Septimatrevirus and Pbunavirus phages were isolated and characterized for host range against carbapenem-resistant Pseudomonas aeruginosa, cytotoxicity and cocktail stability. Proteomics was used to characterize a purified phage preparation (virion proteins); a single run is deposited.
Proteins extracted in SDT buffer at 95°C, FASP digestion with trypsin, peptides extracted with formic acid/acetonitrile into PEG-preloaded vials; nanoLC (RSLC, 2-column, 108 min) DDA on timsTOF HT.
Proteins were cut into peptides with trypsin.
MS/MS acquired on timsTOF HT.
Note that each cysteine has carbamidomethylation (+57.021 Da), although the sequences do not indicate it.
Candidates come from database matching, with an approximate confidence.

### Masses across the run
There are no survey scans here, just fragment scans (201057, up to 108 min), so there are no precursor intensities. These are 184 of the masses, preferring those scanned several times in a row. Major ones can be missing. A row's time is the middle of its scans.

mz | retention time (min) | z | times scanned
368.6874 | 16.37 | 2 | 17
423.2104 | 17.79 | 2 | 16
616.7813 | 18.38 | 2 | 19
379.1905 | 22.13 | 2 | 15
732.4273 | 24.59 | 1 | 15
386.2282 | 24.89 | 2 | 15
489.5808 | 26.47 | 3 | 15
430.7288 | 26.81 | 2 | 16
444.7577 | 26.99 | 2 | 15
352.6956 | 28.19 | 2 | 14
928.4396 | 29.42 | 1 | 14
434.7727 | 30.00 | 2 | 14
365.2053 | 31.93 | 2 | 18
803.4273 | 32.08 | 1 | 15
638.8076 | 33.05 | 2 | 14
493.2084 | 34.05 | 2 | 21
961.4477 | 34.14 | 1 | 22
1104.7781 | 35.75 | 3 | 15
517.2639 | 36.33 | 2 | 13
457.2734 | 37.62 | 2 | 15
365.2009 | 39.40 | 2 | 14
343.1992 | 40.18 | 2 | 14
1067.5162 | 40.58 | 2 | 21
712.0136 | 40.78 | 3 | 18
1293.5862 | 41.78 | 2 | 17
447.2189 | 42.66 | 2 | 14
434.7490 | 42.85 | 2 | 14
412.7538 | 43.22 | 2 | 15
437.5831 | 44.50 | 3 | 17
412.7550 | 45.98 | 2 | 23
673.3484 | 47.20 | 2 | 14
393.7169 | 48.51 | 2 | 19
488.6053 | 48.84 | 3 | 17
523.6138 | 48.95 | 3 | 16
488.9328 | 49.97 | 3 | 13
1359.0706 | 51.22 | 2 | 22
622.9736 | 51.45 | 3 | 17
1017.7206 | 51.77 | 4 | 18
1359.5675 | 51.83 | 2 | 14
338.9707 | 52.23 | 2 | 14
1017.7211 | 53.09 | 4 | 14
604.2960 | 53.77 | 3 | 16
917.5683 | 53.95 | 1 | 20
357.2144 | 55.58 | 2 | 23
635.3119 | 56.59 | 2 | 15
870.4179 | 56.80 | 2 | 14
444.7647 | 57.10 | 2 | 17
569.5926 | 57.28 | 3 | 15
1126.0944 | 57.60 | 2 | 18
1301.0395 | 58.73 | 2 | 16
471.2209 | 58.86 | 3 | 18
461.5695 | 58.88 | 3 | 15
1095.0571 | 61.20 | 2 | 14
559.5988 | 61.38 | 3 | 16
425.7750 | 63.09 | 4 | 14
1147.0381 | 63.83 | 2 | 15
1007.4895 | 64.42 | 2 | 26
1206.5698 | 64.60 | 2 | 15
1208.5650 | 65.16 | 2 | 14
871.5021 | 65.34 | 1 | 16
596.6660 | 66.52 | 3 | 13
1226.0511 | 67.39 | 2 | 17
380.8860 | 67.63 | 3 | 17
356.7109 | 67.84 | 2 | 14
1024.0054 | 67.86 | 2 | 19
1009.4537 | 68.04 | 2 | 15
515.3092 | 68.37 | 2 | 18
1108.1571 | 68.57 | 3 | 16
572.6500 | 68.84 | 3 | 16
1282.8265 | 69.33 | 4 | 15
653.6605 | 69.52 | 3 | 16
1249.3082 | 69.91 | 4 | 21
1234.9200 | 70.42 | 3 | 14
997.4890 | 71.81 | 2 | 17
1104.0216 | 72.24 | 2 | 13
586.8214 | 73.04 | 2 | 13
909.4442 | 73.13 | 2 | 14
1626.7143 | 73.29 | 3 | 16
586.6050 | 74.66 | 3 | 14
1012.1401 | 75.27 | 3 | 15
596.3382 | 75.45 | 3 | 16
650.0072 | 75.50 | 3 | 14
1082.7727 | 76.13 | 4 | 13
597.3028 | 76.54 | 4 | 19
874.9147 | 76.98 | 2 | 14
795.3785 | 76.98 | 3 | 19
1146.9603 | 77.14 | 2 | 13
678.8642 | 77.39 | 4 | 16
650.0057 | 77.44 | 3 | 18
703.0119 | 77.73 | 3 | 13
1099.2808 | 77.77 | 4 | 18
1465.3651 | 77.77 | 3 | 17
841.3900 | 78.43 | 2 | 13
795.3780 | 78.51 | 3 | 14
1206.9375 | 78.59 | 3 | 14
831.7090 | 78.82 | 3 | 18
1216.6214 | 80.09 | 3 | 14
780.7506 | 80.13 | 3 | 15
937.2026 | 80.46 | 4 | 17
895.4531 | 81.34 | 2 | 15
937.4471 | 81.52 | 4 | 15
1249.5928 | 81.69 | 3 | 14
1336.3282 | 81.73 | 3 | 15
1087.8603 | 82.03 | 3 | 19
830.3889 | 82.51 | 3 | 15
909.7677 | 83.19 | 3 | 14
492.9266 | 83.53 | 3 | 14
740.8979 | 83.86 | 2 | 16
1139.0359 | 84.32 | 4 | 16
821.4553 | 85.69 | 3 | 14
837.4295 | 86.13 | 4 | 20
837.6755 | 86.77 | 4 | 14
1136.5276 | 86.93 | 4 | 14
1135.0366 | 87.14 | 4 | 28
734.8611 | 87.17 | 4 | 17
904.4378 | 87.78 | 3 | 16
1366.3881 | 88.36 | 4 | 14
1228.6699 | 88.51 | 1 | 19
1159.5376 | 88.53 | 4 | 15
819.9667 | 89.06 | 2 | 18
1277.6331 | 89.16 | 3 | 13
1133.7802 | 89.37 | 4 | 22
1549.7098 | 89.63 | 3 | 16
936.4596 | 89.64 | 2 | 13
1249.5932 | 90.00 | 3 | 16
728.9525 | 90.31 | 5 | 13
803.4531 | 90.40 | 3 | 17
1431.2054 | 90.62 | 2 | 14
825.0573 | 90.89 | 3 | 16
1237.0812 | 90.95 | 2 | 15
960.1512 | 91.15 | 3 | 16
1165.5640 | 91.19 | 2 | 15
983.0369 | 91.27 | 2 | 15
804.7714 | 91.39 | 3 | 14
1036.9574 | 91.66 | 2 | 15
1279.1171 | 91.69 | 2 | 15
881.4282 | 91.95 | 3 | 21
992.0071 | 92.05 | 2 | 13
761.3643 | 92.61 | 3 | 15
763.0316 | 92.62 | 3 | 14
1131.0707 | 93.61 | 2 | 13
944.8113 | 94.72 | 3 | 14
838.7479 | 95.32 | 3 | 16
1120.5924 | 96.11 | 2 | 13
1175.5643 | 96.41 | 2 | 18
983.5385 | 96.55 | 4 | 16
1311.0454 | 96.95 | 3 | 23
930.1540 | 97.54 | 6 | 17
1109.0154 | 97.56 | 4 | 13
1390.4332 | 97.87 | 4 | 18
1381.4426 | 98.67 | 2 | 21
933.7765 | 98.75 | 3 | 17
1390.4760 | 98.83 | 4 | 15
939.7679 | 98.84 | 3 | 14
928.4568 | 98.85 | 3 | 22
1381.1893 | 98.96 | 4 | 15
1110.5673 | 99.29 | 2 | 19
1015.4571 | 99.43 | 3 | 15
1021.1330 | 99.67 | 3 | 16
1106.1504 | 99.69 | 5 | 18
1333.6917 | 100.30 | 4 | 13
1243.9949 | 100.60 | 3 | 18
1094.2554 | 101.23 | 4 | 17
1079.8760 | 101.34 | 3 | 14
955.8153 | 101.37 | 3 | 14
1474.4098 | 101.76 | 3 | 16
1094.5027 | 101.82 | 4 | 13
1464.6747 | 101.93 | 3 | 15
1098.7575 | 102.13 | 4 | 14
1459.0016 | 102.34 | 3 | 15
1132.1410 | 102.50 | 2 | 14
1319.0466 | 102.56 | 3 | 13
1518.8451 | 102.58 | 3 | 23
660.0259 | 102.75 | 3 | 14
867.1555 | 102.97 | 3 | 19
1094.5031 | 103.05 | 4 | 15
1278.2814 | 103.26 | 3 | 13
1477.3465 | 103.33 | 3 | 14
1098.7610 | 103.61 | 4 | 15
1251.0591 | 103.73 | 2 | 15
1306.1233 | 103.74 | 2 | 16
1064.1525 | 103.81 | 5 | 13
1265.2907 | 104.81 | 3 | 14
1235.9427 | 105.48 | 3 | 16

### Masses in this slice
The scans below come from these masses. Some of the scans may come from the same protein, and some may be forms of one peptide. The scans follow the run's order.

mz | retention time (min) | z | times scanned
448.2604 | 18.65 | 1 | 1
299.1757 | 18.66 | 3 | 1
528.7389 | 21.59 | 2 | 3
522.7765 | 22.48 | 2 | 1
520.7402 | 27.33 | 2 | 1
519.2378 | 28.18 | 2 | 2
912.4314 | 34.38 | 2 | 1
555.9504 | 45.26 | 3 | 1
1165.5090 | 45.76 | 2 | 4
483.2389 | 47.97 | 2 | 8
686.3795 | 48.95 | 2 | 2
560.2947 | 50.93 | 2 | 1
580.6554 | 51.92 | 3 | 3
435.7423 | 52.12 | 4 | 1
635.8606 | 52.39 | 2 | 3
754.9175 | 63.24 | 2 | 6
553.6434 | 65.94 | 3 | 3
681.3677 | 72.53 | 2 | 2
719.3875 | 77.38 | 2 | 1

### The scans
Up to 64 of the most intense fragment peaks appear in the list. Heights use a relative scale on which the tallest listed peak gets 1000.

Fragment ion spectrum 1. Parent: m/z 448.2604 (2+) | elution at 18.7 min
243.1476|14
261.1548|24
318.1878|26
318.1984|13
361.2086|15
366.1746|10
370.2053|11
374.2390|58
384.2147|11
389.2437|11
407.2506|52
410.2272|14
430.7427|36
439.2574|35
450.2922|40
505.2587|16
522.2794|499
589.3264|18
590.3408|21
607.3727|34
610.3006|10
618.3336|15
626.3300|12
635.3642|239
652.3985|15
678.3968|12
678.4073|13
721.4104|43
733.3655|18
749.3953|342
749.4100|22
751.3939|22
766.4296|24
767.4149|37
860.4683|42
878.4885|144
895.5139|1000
Call: RLHDINK (confident)
Explained peaks: 243.1476: y2-18 | 261.1548: y2 | 318.1878: b5^2 | 361.2086: y6-18^2 | 370.2053: y6^2 | 374.2390: y3 | 389.2437: b3-18 | 407.2506: b3 | 439.2574: prec-18^2 | 505.2587: b4-17 | 522.2794: b4 | 607.3727: a5 | 618.3336: b5-17 | 626.3300: y5 | 635.3642: b5 | 721.4104: y6-18 | 749.4100: b6 | 895.5139: prec

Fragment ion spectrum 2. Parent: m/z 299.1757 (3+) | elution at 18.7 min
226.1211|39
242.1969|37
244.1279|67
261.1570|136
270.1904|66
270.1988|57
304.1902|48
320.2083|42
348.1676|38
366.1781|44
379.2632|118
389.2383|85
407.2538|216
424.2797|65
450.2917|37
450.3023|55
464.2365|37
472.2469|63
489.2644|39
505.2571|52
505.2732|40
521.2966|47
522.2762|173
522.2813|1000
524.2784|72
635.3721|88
Same neutral mass as scan 1, at another charge and at about the same time. The peaks in common include scan 1's b3, b4, b5 and y2.
Call: RLHDINK (fairly confident)
Explained peaks: 242.1969: a2 | 244.1279: y2-17 | 261.1570: y2 | 270.1904: b2 | 366.1781: LHD internal | 379.2632: a3 | 389.2383: b3-18 | 407.2538: b3 | 472.2469: y4-17 | 489.2644: y4 | 505.2571: b4-17 | 522.2762: b4 | 635.3721: b5

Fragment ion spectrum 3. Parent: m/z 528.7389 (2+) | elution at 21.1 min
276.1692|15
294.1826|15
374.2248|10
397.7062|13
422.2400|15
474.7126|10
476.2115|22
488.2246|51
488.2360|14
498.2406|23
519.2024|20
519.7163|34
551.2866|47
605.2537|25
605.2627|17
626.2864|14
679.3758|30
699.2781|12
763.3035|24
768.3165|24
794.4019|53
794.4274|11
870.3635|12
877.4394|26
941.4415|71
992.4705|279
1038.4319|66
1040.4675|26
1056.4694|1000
Call: DM[Oxidation]DKEQFK (fairly confident)
Explained peaks: 276.1692: y2-18 | 294.1826: y2 | 397.7062: y6^2 | 422.2400: y3 | 551.2866: y4 | 679.3758: y5 | 763.3035: b6 | 794.4019: y6 | 877.4394: y7-64 | 941.4415: y7 | 1056.4694: prec

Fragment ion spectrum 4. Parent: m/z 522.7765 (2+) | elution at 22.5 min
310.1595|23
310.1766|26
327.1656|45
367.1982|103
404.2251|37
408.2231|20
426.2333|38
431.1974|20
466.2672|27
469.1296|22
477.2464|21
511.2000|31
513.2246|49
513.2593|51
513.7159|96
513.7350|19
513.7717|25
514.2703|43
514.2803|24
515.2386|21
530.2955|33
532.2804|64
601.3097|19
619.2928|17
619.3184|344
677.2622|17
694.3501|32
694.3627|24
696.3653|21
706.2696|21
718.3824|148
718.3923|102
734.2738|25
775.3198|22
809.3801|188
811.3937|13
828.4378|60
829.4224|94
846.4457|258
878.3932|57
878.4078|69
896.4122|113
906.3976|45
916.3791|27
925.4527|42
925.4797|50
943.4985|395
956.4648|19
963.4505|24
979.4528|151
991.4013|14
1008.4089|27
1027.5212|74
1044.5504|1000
Call: TPQVSQQTR (confident)
Explained peaks: 310.1595: y5^2 | 327.1656: b3 | 404.2251: y3 | 408.2231: b4-18 | 426.2333: b4 | 513.2593: b5 | 513.7717: prec-18^2 | 514.2703: prec-17^2 | 532.2804: y4 | 601.3097: y5-18 | 619.3184: y5 | 718.3824: y6 | 828.4378: y7-18 | 829.4224: y7-17 | 846.4457: y7 | 925.4797: y8-18 | 943.4985: y8
Likely also present: M[Oxidation]SDNNVGYK (2+, m/z 522.23): 310.1766: y2 | 367.1982: y3 | 466.2672: y4 | 694.3501: y6 | 734.2738: b7 | 809.3801: y7 | 896.4122: y8

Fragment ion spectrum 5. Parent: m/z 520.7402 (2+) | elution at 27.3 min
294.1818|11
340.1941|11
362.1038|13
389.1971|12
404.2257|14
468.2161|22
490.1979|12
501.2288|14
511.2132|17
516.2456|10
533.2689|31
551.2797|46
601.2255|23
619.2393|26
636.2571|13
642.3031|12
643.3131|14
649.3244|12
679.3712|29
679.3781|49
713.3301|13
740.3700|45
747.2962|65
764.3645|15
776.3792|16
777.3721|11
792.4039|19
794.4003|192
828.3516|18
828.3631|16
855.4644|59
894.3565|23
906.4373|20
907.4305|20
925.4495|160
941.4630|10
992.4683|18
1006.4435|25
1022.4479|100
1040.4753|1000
Relative to scan 3, this peptide measures about 16.00 Da lighter. Recurring here: that scan's y2, y4, y5 and y6. Moved by the same mass: that scan's b6 to 747.2962, y7 to 925.4495.
Call: DMDKEQFK (confident)
Explained peaks: 294.1818: y2 | 340.1941: y5^2 | 362.1038: b3 | 389.1971: y6-17^2 | 490.1979: b4 | 501.2288: DKEQ internal | 533.2689: y4-18 | 551.2797: y4 | 601.2255: b5-18 | 619.2393: b5 | 679.3781: y5 | 747.2962: b6 | 776.3792: y6-18 | 777.3721: y6-17 | 794.4003: y6 | 894.3565: b7 | 907.4305: y7-18 | 925.4495: y7 | 1040.4753: prec

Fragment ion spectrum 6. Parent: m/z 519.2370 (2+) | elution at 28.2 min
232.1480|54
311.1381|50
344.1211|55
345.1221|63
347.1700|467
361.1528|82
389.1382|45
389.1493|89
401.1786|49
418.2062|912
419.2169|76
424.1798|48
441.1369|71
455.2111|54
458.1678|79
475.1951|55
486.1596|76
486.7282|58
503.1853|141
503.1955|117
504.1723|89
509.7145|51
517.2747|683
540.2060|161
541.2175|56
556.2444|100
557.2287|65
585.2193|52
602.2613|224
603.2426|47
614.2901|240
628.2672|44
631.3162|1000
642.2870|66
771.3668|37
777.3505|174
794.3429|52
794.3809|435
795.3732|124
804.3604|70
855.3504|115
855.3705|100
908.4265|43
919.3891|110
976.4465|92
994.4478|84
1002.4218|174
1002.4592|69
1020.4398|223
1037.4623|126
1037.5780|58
Call: ENYNVADGR (confident)
Explained peaks: 347.1700: y3 | 389.1493: b3-18 | 401.1786: y4-17 | 418.2062: y4 | 503.1853: b4-18 | 504.1723: b4-17 | 517.2747: y5 | 602.2613: b5-18 | 603.2426: b5-17 | 614.2901: y6-17 | 631.3162: y6 | 777.3505: y7-17 | 794.3809: y7 | 908.4265: y8 | 1037.4623: prec

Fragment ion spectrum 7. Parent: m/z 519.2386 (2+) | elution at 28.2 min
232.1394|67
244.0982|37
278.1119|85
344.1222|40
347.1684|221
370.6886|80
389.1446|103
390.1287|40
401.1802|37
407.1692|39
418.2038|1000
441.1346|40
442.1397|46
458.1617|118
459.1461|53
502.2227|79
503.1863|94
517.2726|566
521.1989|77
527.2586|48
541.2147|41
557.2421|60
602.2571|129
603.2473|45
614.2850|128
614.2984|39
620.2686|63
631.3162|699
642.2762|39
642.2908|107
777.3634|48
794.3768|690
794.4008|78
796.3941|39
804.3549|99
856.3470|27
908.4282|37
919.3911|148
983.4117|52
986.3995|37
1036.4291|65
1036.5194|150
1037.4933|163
Same precursor as scan 6 and at about the same time. Recurring here: that scan's y3, y4, y5, y6, y7 and y8.
Call: ENYNVADGR (confident)
Explained peaks: 232.1394: y2 | 278.1119: NY internal | 347.1684: y3 | 389.1446: b3-18 | 390.1287: b3-17 | 401.1802: y4-17 | 418.2038: y4 | 503.1863: b4-18 | 517.2726: y5 | 521.1989: b4 | 602.2571: b5-18 | 603.2473: b5-17 | 614.2850: y6-17 | 620.2686: b5 | 631.3162: y6 | 794.3768: y7 | 908.4282: y8

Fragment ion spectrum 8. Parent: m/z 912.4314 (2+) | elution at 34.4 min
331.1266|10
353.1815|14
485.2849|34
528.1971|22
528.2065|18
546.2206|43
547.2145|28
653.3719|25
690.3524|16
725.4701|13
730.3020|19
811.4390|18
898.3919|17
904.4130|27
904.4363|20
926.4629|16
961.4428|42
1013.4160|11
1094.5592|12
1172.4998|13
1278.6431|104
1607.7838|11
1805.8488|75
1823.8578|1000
Call: SENNTPSPAN[Deamidated]GTPAPAAAR (confident)
Explained peaks: 331.1266: b3 | 353.1815: PSPA internal | 485.2849: y5 | 528.2065: b5-18 | 546.2206: b5 | 653.3719: y7 | 690.3524: y15^2 | 730.3020: b7 | 811.4390: y9 | 898.3919: b9 | 926.4629: y10 | 1013.4160: b10 | 1094.5592: y12 | 1278.6431: y14 | 1607.7838: y17 | 1823.8578: prec

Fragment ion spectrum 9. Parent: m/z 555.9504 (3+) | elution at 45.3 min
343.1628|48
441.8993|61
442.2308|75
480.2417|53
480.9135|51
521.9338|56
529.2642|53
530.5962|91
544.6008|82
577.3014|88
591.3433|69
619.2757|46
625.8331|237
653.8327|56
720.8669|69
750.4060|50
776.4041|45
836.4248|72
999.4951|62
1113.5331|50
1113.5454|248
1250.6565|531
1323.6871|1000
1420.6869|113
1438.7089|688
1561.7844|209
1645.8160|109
Call: NLDPINYSGTHHIGK (confident)
Explained peaks: 343.1628: b3 | 441.8993: y12^3 | 442.2308: y12^3 iso1 | 480.2417: y13^3 | 591.3433: y5 | 653.8327: y12-17^2 | 776.4041: y14^2 | 999.4951: y9 | 1113.5454: y10 | 1323.6871: y12 | 1420.6869: y13-18 | 1438.7089: y13

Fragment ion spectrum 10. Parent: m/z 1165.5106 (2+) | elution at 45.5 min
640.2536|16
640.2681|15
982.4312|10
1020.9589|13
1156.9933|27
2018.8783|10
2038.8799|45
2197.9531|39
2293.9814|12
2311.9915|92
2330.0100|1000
Call: QYPSTSTTVEGHTDSVGTDAYN (tentative)
Explained peaks: 640.2536: y6 | 982.4312: b19^2 | 1156.9933: prec-17^2 | 2038.8799: y20 | 2197.9531: b21 | 2330.0100: prec

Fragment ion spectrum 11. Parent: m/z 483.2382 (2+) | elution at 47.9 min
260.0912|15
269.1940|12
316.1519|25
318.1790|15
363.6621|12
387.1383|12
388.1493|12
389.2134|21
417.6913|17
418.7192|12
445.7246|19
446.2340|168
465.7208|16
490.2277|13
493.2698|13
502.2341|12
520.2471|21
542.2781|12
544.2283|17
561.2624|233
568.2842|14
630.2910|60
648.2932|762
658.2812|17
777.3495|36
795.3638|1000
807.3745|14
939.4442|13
Call: GIFSDGVDR (confident)
Explained peaks: 318.1790: b3 | 389.2134: y3 | 445.7246: y8-18^2 | 446.2340: y4 | 502.2341: b5-18 | 544.2283: y5-17 | 561.2624: y5 | 648.2932: y6 | 777.3495: y7-18 | 795.3638: y7

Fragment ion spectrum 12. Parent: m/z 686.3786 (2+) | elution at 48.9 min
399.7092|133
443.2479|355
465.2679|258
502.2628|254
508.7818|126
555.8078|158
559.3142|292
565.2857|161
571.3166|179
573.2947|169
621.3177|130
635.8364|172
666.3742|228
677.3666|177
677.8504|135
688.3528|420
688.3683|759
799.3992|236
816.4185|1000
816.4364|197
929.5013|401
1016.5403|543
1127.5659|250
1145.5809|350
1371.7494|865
Call: LLESLQEGQQVK (confident)
Explained peaks: 399.7092: y7-18^2 | 443.2479: b4 | 508.7818: y9^2 | 559.3142: y5 | 573.2947: y10^2 | 621.3177: y11-17^2 | 666.3742: b6-18 | 677.3666: prec-18^2 | 688.3683: y6 | 799.3992: y7-17 | 816.4185: y7 | 929.5013: y8 | 1016.5403: y9 | 1127.5659: y10-18 | 1145.5809: y10 | 1371.7494: prec

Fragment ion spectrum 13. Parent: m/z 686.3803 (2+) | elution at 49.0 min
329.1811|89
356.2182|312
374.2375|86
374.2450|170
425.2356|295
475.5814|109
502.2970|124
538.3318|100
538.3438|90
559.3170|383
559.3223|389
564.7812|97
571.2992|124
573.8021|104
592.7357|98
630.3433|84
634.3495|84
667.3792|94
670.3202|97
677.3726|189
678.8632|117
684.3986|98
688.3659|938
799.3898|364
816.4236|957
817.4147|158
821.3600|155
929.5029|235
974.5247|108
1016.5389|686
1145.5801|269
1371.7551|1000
Same precursor as scan 12 and at about the same time. Shared peaks include that scan's y5, y6, y7, y8, y9 and y10.
Call: LLESLQEGQQVK (confident)
Explained peaks: 329.1811: SLQ internal | 356.2182: b3 | 374.2375: y3 | 425.2356: b4-18 | 502.2970: y4 | 538.3318: b5-18 | 559.3223: y5 | 564.7812: y10-17^2 | 667.3792: b6-17 | 677.3726: prec-18^2 | 684.3986: b6 | 688.3659: y6 | 799.3898: y7-17 | 816.4236: y7 | 929.5029: y8 | 1016.5389: y9 | 1145.5801: y10 | 1371.7551: prec

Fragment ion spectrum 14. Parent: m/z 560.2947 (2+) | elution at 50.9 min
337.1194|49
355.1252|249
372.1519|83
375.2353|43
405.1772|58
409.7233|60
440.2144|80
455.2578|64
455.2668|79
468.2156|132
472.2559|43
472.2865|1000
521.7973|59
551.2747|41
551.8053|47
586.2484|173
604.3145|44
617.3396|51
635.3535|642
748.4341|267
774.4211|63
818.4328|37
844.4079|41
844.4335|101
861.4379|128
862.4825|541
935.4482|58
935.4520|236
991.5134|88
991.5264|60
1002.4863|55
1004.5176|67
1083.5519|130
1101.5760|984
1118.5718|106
Call: QENLYPSLR (confident)
Explained peaks: 355.1252: b3-17 | 372.1519: b3 | 375.2353: y3 | 455.2578: y4-17 | 468.2156: b4-17 | 472.2865: y4 | 617.3396: y5-18 | 635.3535: y5 | 748.4341: y6 | 862.4825: y7 | 991.5264: y8

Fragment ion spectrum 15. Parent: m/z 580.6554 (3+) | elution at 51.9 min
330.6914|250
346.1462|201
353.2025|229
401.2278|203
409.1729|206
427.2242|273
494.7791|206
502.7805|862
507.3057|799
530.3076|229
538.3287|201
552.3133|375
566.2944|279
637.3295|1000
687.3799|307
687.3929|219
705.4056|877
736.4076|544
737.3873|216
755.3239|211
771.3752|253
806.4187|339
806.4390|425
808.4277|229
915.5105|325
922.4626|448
Call: KAGHLPTLDAVAQYQK (fairly confident)
Explained peaks: 353.2025: b7^2 | 502.7805: b10^2 | 507.3057: b5 | 552.3133: b11^2 | 566.2944: y4 | 637.3295: y5 | 687.3929: b7-18 | 705.4056: b7 | 736.4076: y6 | 806.4187: y15^2 | 915.5105: b9-18 | 922.4626: y8

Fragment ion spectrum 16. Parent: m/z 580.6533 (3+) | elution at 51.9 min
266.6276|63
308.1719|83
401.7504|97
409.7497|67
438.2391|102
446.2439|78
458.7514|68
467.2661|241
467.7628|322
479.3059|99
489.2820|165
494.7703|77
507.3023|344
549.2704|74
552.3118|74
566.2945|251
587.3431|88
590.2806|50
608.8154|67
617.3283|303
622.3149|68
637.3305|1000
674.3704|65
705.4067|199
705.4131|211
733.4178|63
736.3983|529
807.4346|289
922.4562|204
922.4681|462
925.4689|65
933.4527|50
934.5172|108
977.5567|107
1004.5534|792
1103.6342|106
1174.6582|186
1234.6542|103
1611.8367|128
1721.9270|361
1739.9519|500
The same precursor as scan 15 and at about the same time. Recurring here: that scan's b5, b7, b11^2, y4, y5, y6 and y8.
Call: KAGHLPTLDAVAQYQK (confident)
Explained peaks: 308.1719: GHL internal | 409.7497: b8^2 | 438.2391: y3 | 458.7514: b9-17^2 | 467.2661: b9^2 | 479.3059: a5 | 507.3023: b5 | 549.2704: y4-17 | 552.3118: b11^2 | 566.2945: y4 | 608.8154: y11-17^2 | 617.3283: y11^2 | 637.3305: y5 | 705.4067: b7 | 736.3983: y6 | 807.4346: y7 | 922.4681: y8 | 1004.5534: b10 | 1103.6342: b11 | 1174.6582: b12 | 1611.8367: y15 | 1739.9519: prec

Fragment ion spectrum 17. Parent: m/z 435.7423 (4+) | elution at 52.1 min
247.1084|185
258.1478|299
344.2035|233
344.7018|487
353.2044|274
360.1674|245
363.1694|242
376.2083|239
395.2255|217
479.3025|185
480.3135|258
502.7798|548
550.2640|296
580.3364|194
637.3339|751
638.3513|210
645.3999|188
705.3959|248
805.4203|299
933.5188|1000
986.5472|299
The same neutral mass as scan 15, at another charge and at about the same time. Recurring here: scan 15's b7, b7^2, b10^2 and y5.
Call: KAGHLPTLDAVAQYQK (fairly confident)
Explained peaks: 258.1478: y2-17 | 344.2035: b7-18^2 | 353.2044: b7^2 | 363.1694: AQY internal | 376.2083: b4-18 | 502.7798: b10^2 | 637.3339: y5 | 705.3959: b7 | 933.5188: b9 | 986.5472: b10-18

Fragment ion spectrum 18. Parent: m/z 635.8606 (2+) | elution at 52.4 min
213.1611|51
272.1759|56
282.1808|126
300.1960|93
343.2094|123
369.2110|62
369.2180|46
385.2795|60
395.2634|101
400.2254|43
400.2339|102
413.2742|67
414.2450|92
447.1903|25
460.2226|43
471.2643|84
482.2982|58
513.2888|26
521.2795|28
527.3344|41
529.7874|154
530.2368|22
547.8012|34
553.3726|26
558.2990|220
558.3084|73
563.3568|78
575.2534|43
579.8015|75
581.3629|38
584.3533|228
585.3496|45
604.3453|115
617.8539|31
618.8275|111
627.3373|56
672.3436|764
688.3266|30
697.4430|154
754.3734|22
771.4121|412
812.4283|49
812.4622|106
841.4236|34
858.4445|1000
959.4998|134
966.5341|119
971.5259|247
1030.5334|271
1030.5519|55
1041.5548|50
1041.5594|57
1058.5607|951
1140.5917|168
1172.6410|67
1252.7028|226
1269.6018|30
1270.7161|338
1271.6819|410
Call: LVSLSVNSAGAPR (confident)
Explained peaks: 213.1611: b2 | 272.1759: y2 | 282.1808: b3-18 | 300.1960: b3 | 343.2094: y3 | 385.2795: a4 | 395.2634: b4-18 | 400.2339: y4 | 413.2742: b4 | 471.2643: y5 | 482.2982: b5-18 | 521.2795: y11-17^2 | 529.7874: y11^2 | 558.2990: y6 | 581.3629: b6-18 | 627.3373: prec-17^2 | 672.3436: y7 | 754.3734: y8-17 | 771.4121: y8 | 841.4236: y9-17 | 858.4445: y9 | 971.5259: y10 | 1058.5607: y11 | 1140.5917: y12-17 | 1270.7161: prec

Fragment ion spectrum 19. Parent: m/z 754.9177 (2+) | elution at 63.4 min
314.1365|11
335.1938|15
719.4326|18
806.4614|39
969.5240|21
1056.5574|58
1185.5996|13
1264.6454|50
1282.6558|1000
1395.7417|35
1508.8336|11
Call: LLPESYSGTLITSK (confident)
Explained peaks: 314.1365: PES internal | 335.1938: y3 | 719.4326: y7 | 806.4614: y8 | 969.5240: y9 | 1056.5574: y10 | 1185.5996: y11 | 1264.6454: y12-18 | 1282.6558: y12 | 1395.7417: y13

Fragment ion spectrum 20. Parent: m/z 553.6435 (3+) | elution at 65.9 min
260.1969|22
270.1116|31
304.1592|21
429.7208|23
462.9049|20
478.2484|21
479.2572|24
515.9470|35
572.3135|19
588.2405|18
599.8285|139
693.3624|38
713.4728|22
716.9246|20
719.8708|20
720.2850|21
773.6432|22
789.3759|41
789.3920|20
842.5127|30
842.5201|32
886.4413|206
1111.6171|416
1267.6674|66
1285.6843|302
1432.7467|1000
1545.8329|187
Call: LLFSSPGDERPSLIK (confident)
Explained peaks: 260.1969: y2 | 270.1116: PGD internal | 515.9470: y14^3 | 599.8285: y11^2 | 713.4728: y6 | 842.5127: y7 | 1111.6171: y10 | 1267.6674: y12-18 | 1285.6843: y12 | 1432.7467: y13 | 1545.8329: y14

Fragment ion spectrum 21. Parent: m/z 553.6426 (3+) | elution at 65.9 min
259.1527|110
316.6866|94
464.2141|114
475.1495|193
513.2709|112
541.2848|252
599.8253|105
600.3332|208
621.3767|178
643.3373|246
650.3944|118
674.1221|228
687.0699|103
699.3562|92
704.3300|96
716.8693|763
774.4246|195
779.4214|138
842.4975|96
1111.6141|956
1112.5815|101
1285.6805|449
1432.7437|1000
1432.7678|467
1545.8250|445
The same precursor as scan 20 and at about the same time. Recurring here: that scan's y7, y10, y11^2, y12, y13 and y14.
Call: LLFSSPGDERPSLIK (fairly confident)
Explained peaks: 599.8253: y11^2 | 643.3373: y12^2 | 716.8693: y13^2 | 842.4975: y7 | 1111.6141: y10 | 1285.6805: y12 | 1432.7437: y13 | 1545.8250: y14

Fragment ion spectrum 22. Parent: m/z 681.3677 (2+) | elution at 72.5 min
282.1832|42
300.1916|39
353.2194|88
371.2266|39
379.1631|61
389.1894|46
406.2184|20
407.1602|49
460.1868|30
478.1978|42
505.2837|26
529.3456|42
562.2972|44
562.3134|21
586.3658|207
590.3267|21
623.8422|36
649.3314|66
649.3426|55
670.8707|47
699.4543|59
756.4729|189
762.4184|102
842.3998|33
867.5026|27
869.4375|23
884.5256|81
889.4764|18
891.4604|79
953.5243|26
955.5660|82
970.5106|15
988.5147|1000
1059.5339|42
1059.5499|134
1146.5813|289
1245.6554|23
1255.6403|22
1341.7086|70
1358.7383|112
Call: DSGFAQGLGGAILR (confident)
Explained peaks: 379.1631: a4 | 407.1602: b4 | 460.1868: b5-18 | 478.1978: b5 | 529.3456: y5 | 586.3658: y6 | 623.8422: y13^2 | 699.4543: y7 | 756.4729: y8 | 867.5026: y9-17 | 884.5256: y9 | 955.5660: y10
Likely also present: IVSAPELSGVQMK (2+, m/z 679.87): 300.1916: b3 | 371.2266: b4 | 505.2837: y4 | 649.3314: y6 | 762.4184: y7 | 891.4604: y8 | 953.5243: b10 | 988.5147: y9 | 1059.5499: y10 | 1146.5813: y11 | 1245.6554: y12

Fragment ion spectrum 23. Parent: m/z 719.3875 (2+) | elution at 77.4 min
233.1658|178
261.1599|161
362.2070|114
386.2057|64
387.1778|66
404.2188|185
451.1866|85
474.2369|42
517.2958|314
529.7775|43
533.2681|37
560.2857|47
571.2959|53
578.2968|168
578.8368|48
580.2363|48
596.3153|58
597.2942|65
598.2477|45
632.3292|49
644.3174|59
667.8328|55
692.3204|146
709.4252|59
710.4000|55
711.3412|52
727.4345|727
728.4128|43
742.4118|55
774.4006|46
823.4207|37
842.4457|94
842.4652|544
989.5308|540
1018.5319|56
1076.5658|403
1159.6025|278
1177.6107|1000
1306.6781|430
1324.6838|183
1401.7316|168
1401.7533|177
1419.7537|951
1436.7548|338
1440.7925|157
Call: IFTSFDPILQEK (confident)
Explained peaks: 233.1658: a2 | 261.1599: b2 | 362.2070: b3 | 386.2057: y3-18 | 404.2188: y3 | 451.1866: TSFD internal | 517.2958: y4 | 529.7775: y9-18^2 | 578.2968: b5-18 | 596.3153: b5 | 709.4252: y6-18 | 710.4000: y6-17 | 711.3412: b6 | 727.4345: y6 | 842.4652: y7 | 989.5308: y8 | 1076.5658: y9 | 1159.6025: y10-18 | 1177.6107: y10 | 1306.6781: y11-18 | 1324.6838: y11

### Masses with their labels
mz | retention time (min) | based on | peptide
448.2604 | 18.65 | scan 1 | RLHDINK
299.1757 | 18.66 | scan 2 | RLHDINK
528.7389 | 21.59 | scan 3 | DM[Oxidation]DKEQFK
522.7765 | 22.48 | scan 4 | TPQVSQQTR
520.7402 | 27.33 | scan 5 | DMDKEQFK
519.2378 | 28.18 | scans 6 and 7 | ENYNVADGR
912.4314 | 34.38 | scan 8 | SENNTPSPAN[Deamidated]GTPAPAAAR
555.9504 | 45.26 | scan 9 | NLDPINYSGTHHIGK
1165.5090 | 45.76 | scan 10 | QYPSTSTTVEGHTDSVGTDAYN (uncertain)
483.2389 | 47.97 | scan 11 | GIFSDGVDR
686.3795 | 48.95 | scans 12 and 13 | LLESLQEGQQVK
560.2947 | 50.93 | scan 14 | QENLYPSLR
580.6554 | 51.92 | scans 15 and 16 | KAGHLPTLDAVAQYQK
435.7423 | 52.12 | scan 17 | KAGHLPTLDAVAQYQK
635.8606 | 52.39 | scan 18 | LVSLSVNSAGAPR
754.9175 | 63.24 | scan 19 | LLPESYSGTLITSK
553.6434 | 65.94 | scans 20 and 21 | LLFSSPGDERPSLIK
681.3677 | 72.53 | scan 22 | DSGFAQGLGGAILR
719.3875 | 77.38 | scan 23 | IFTSFDPILQEK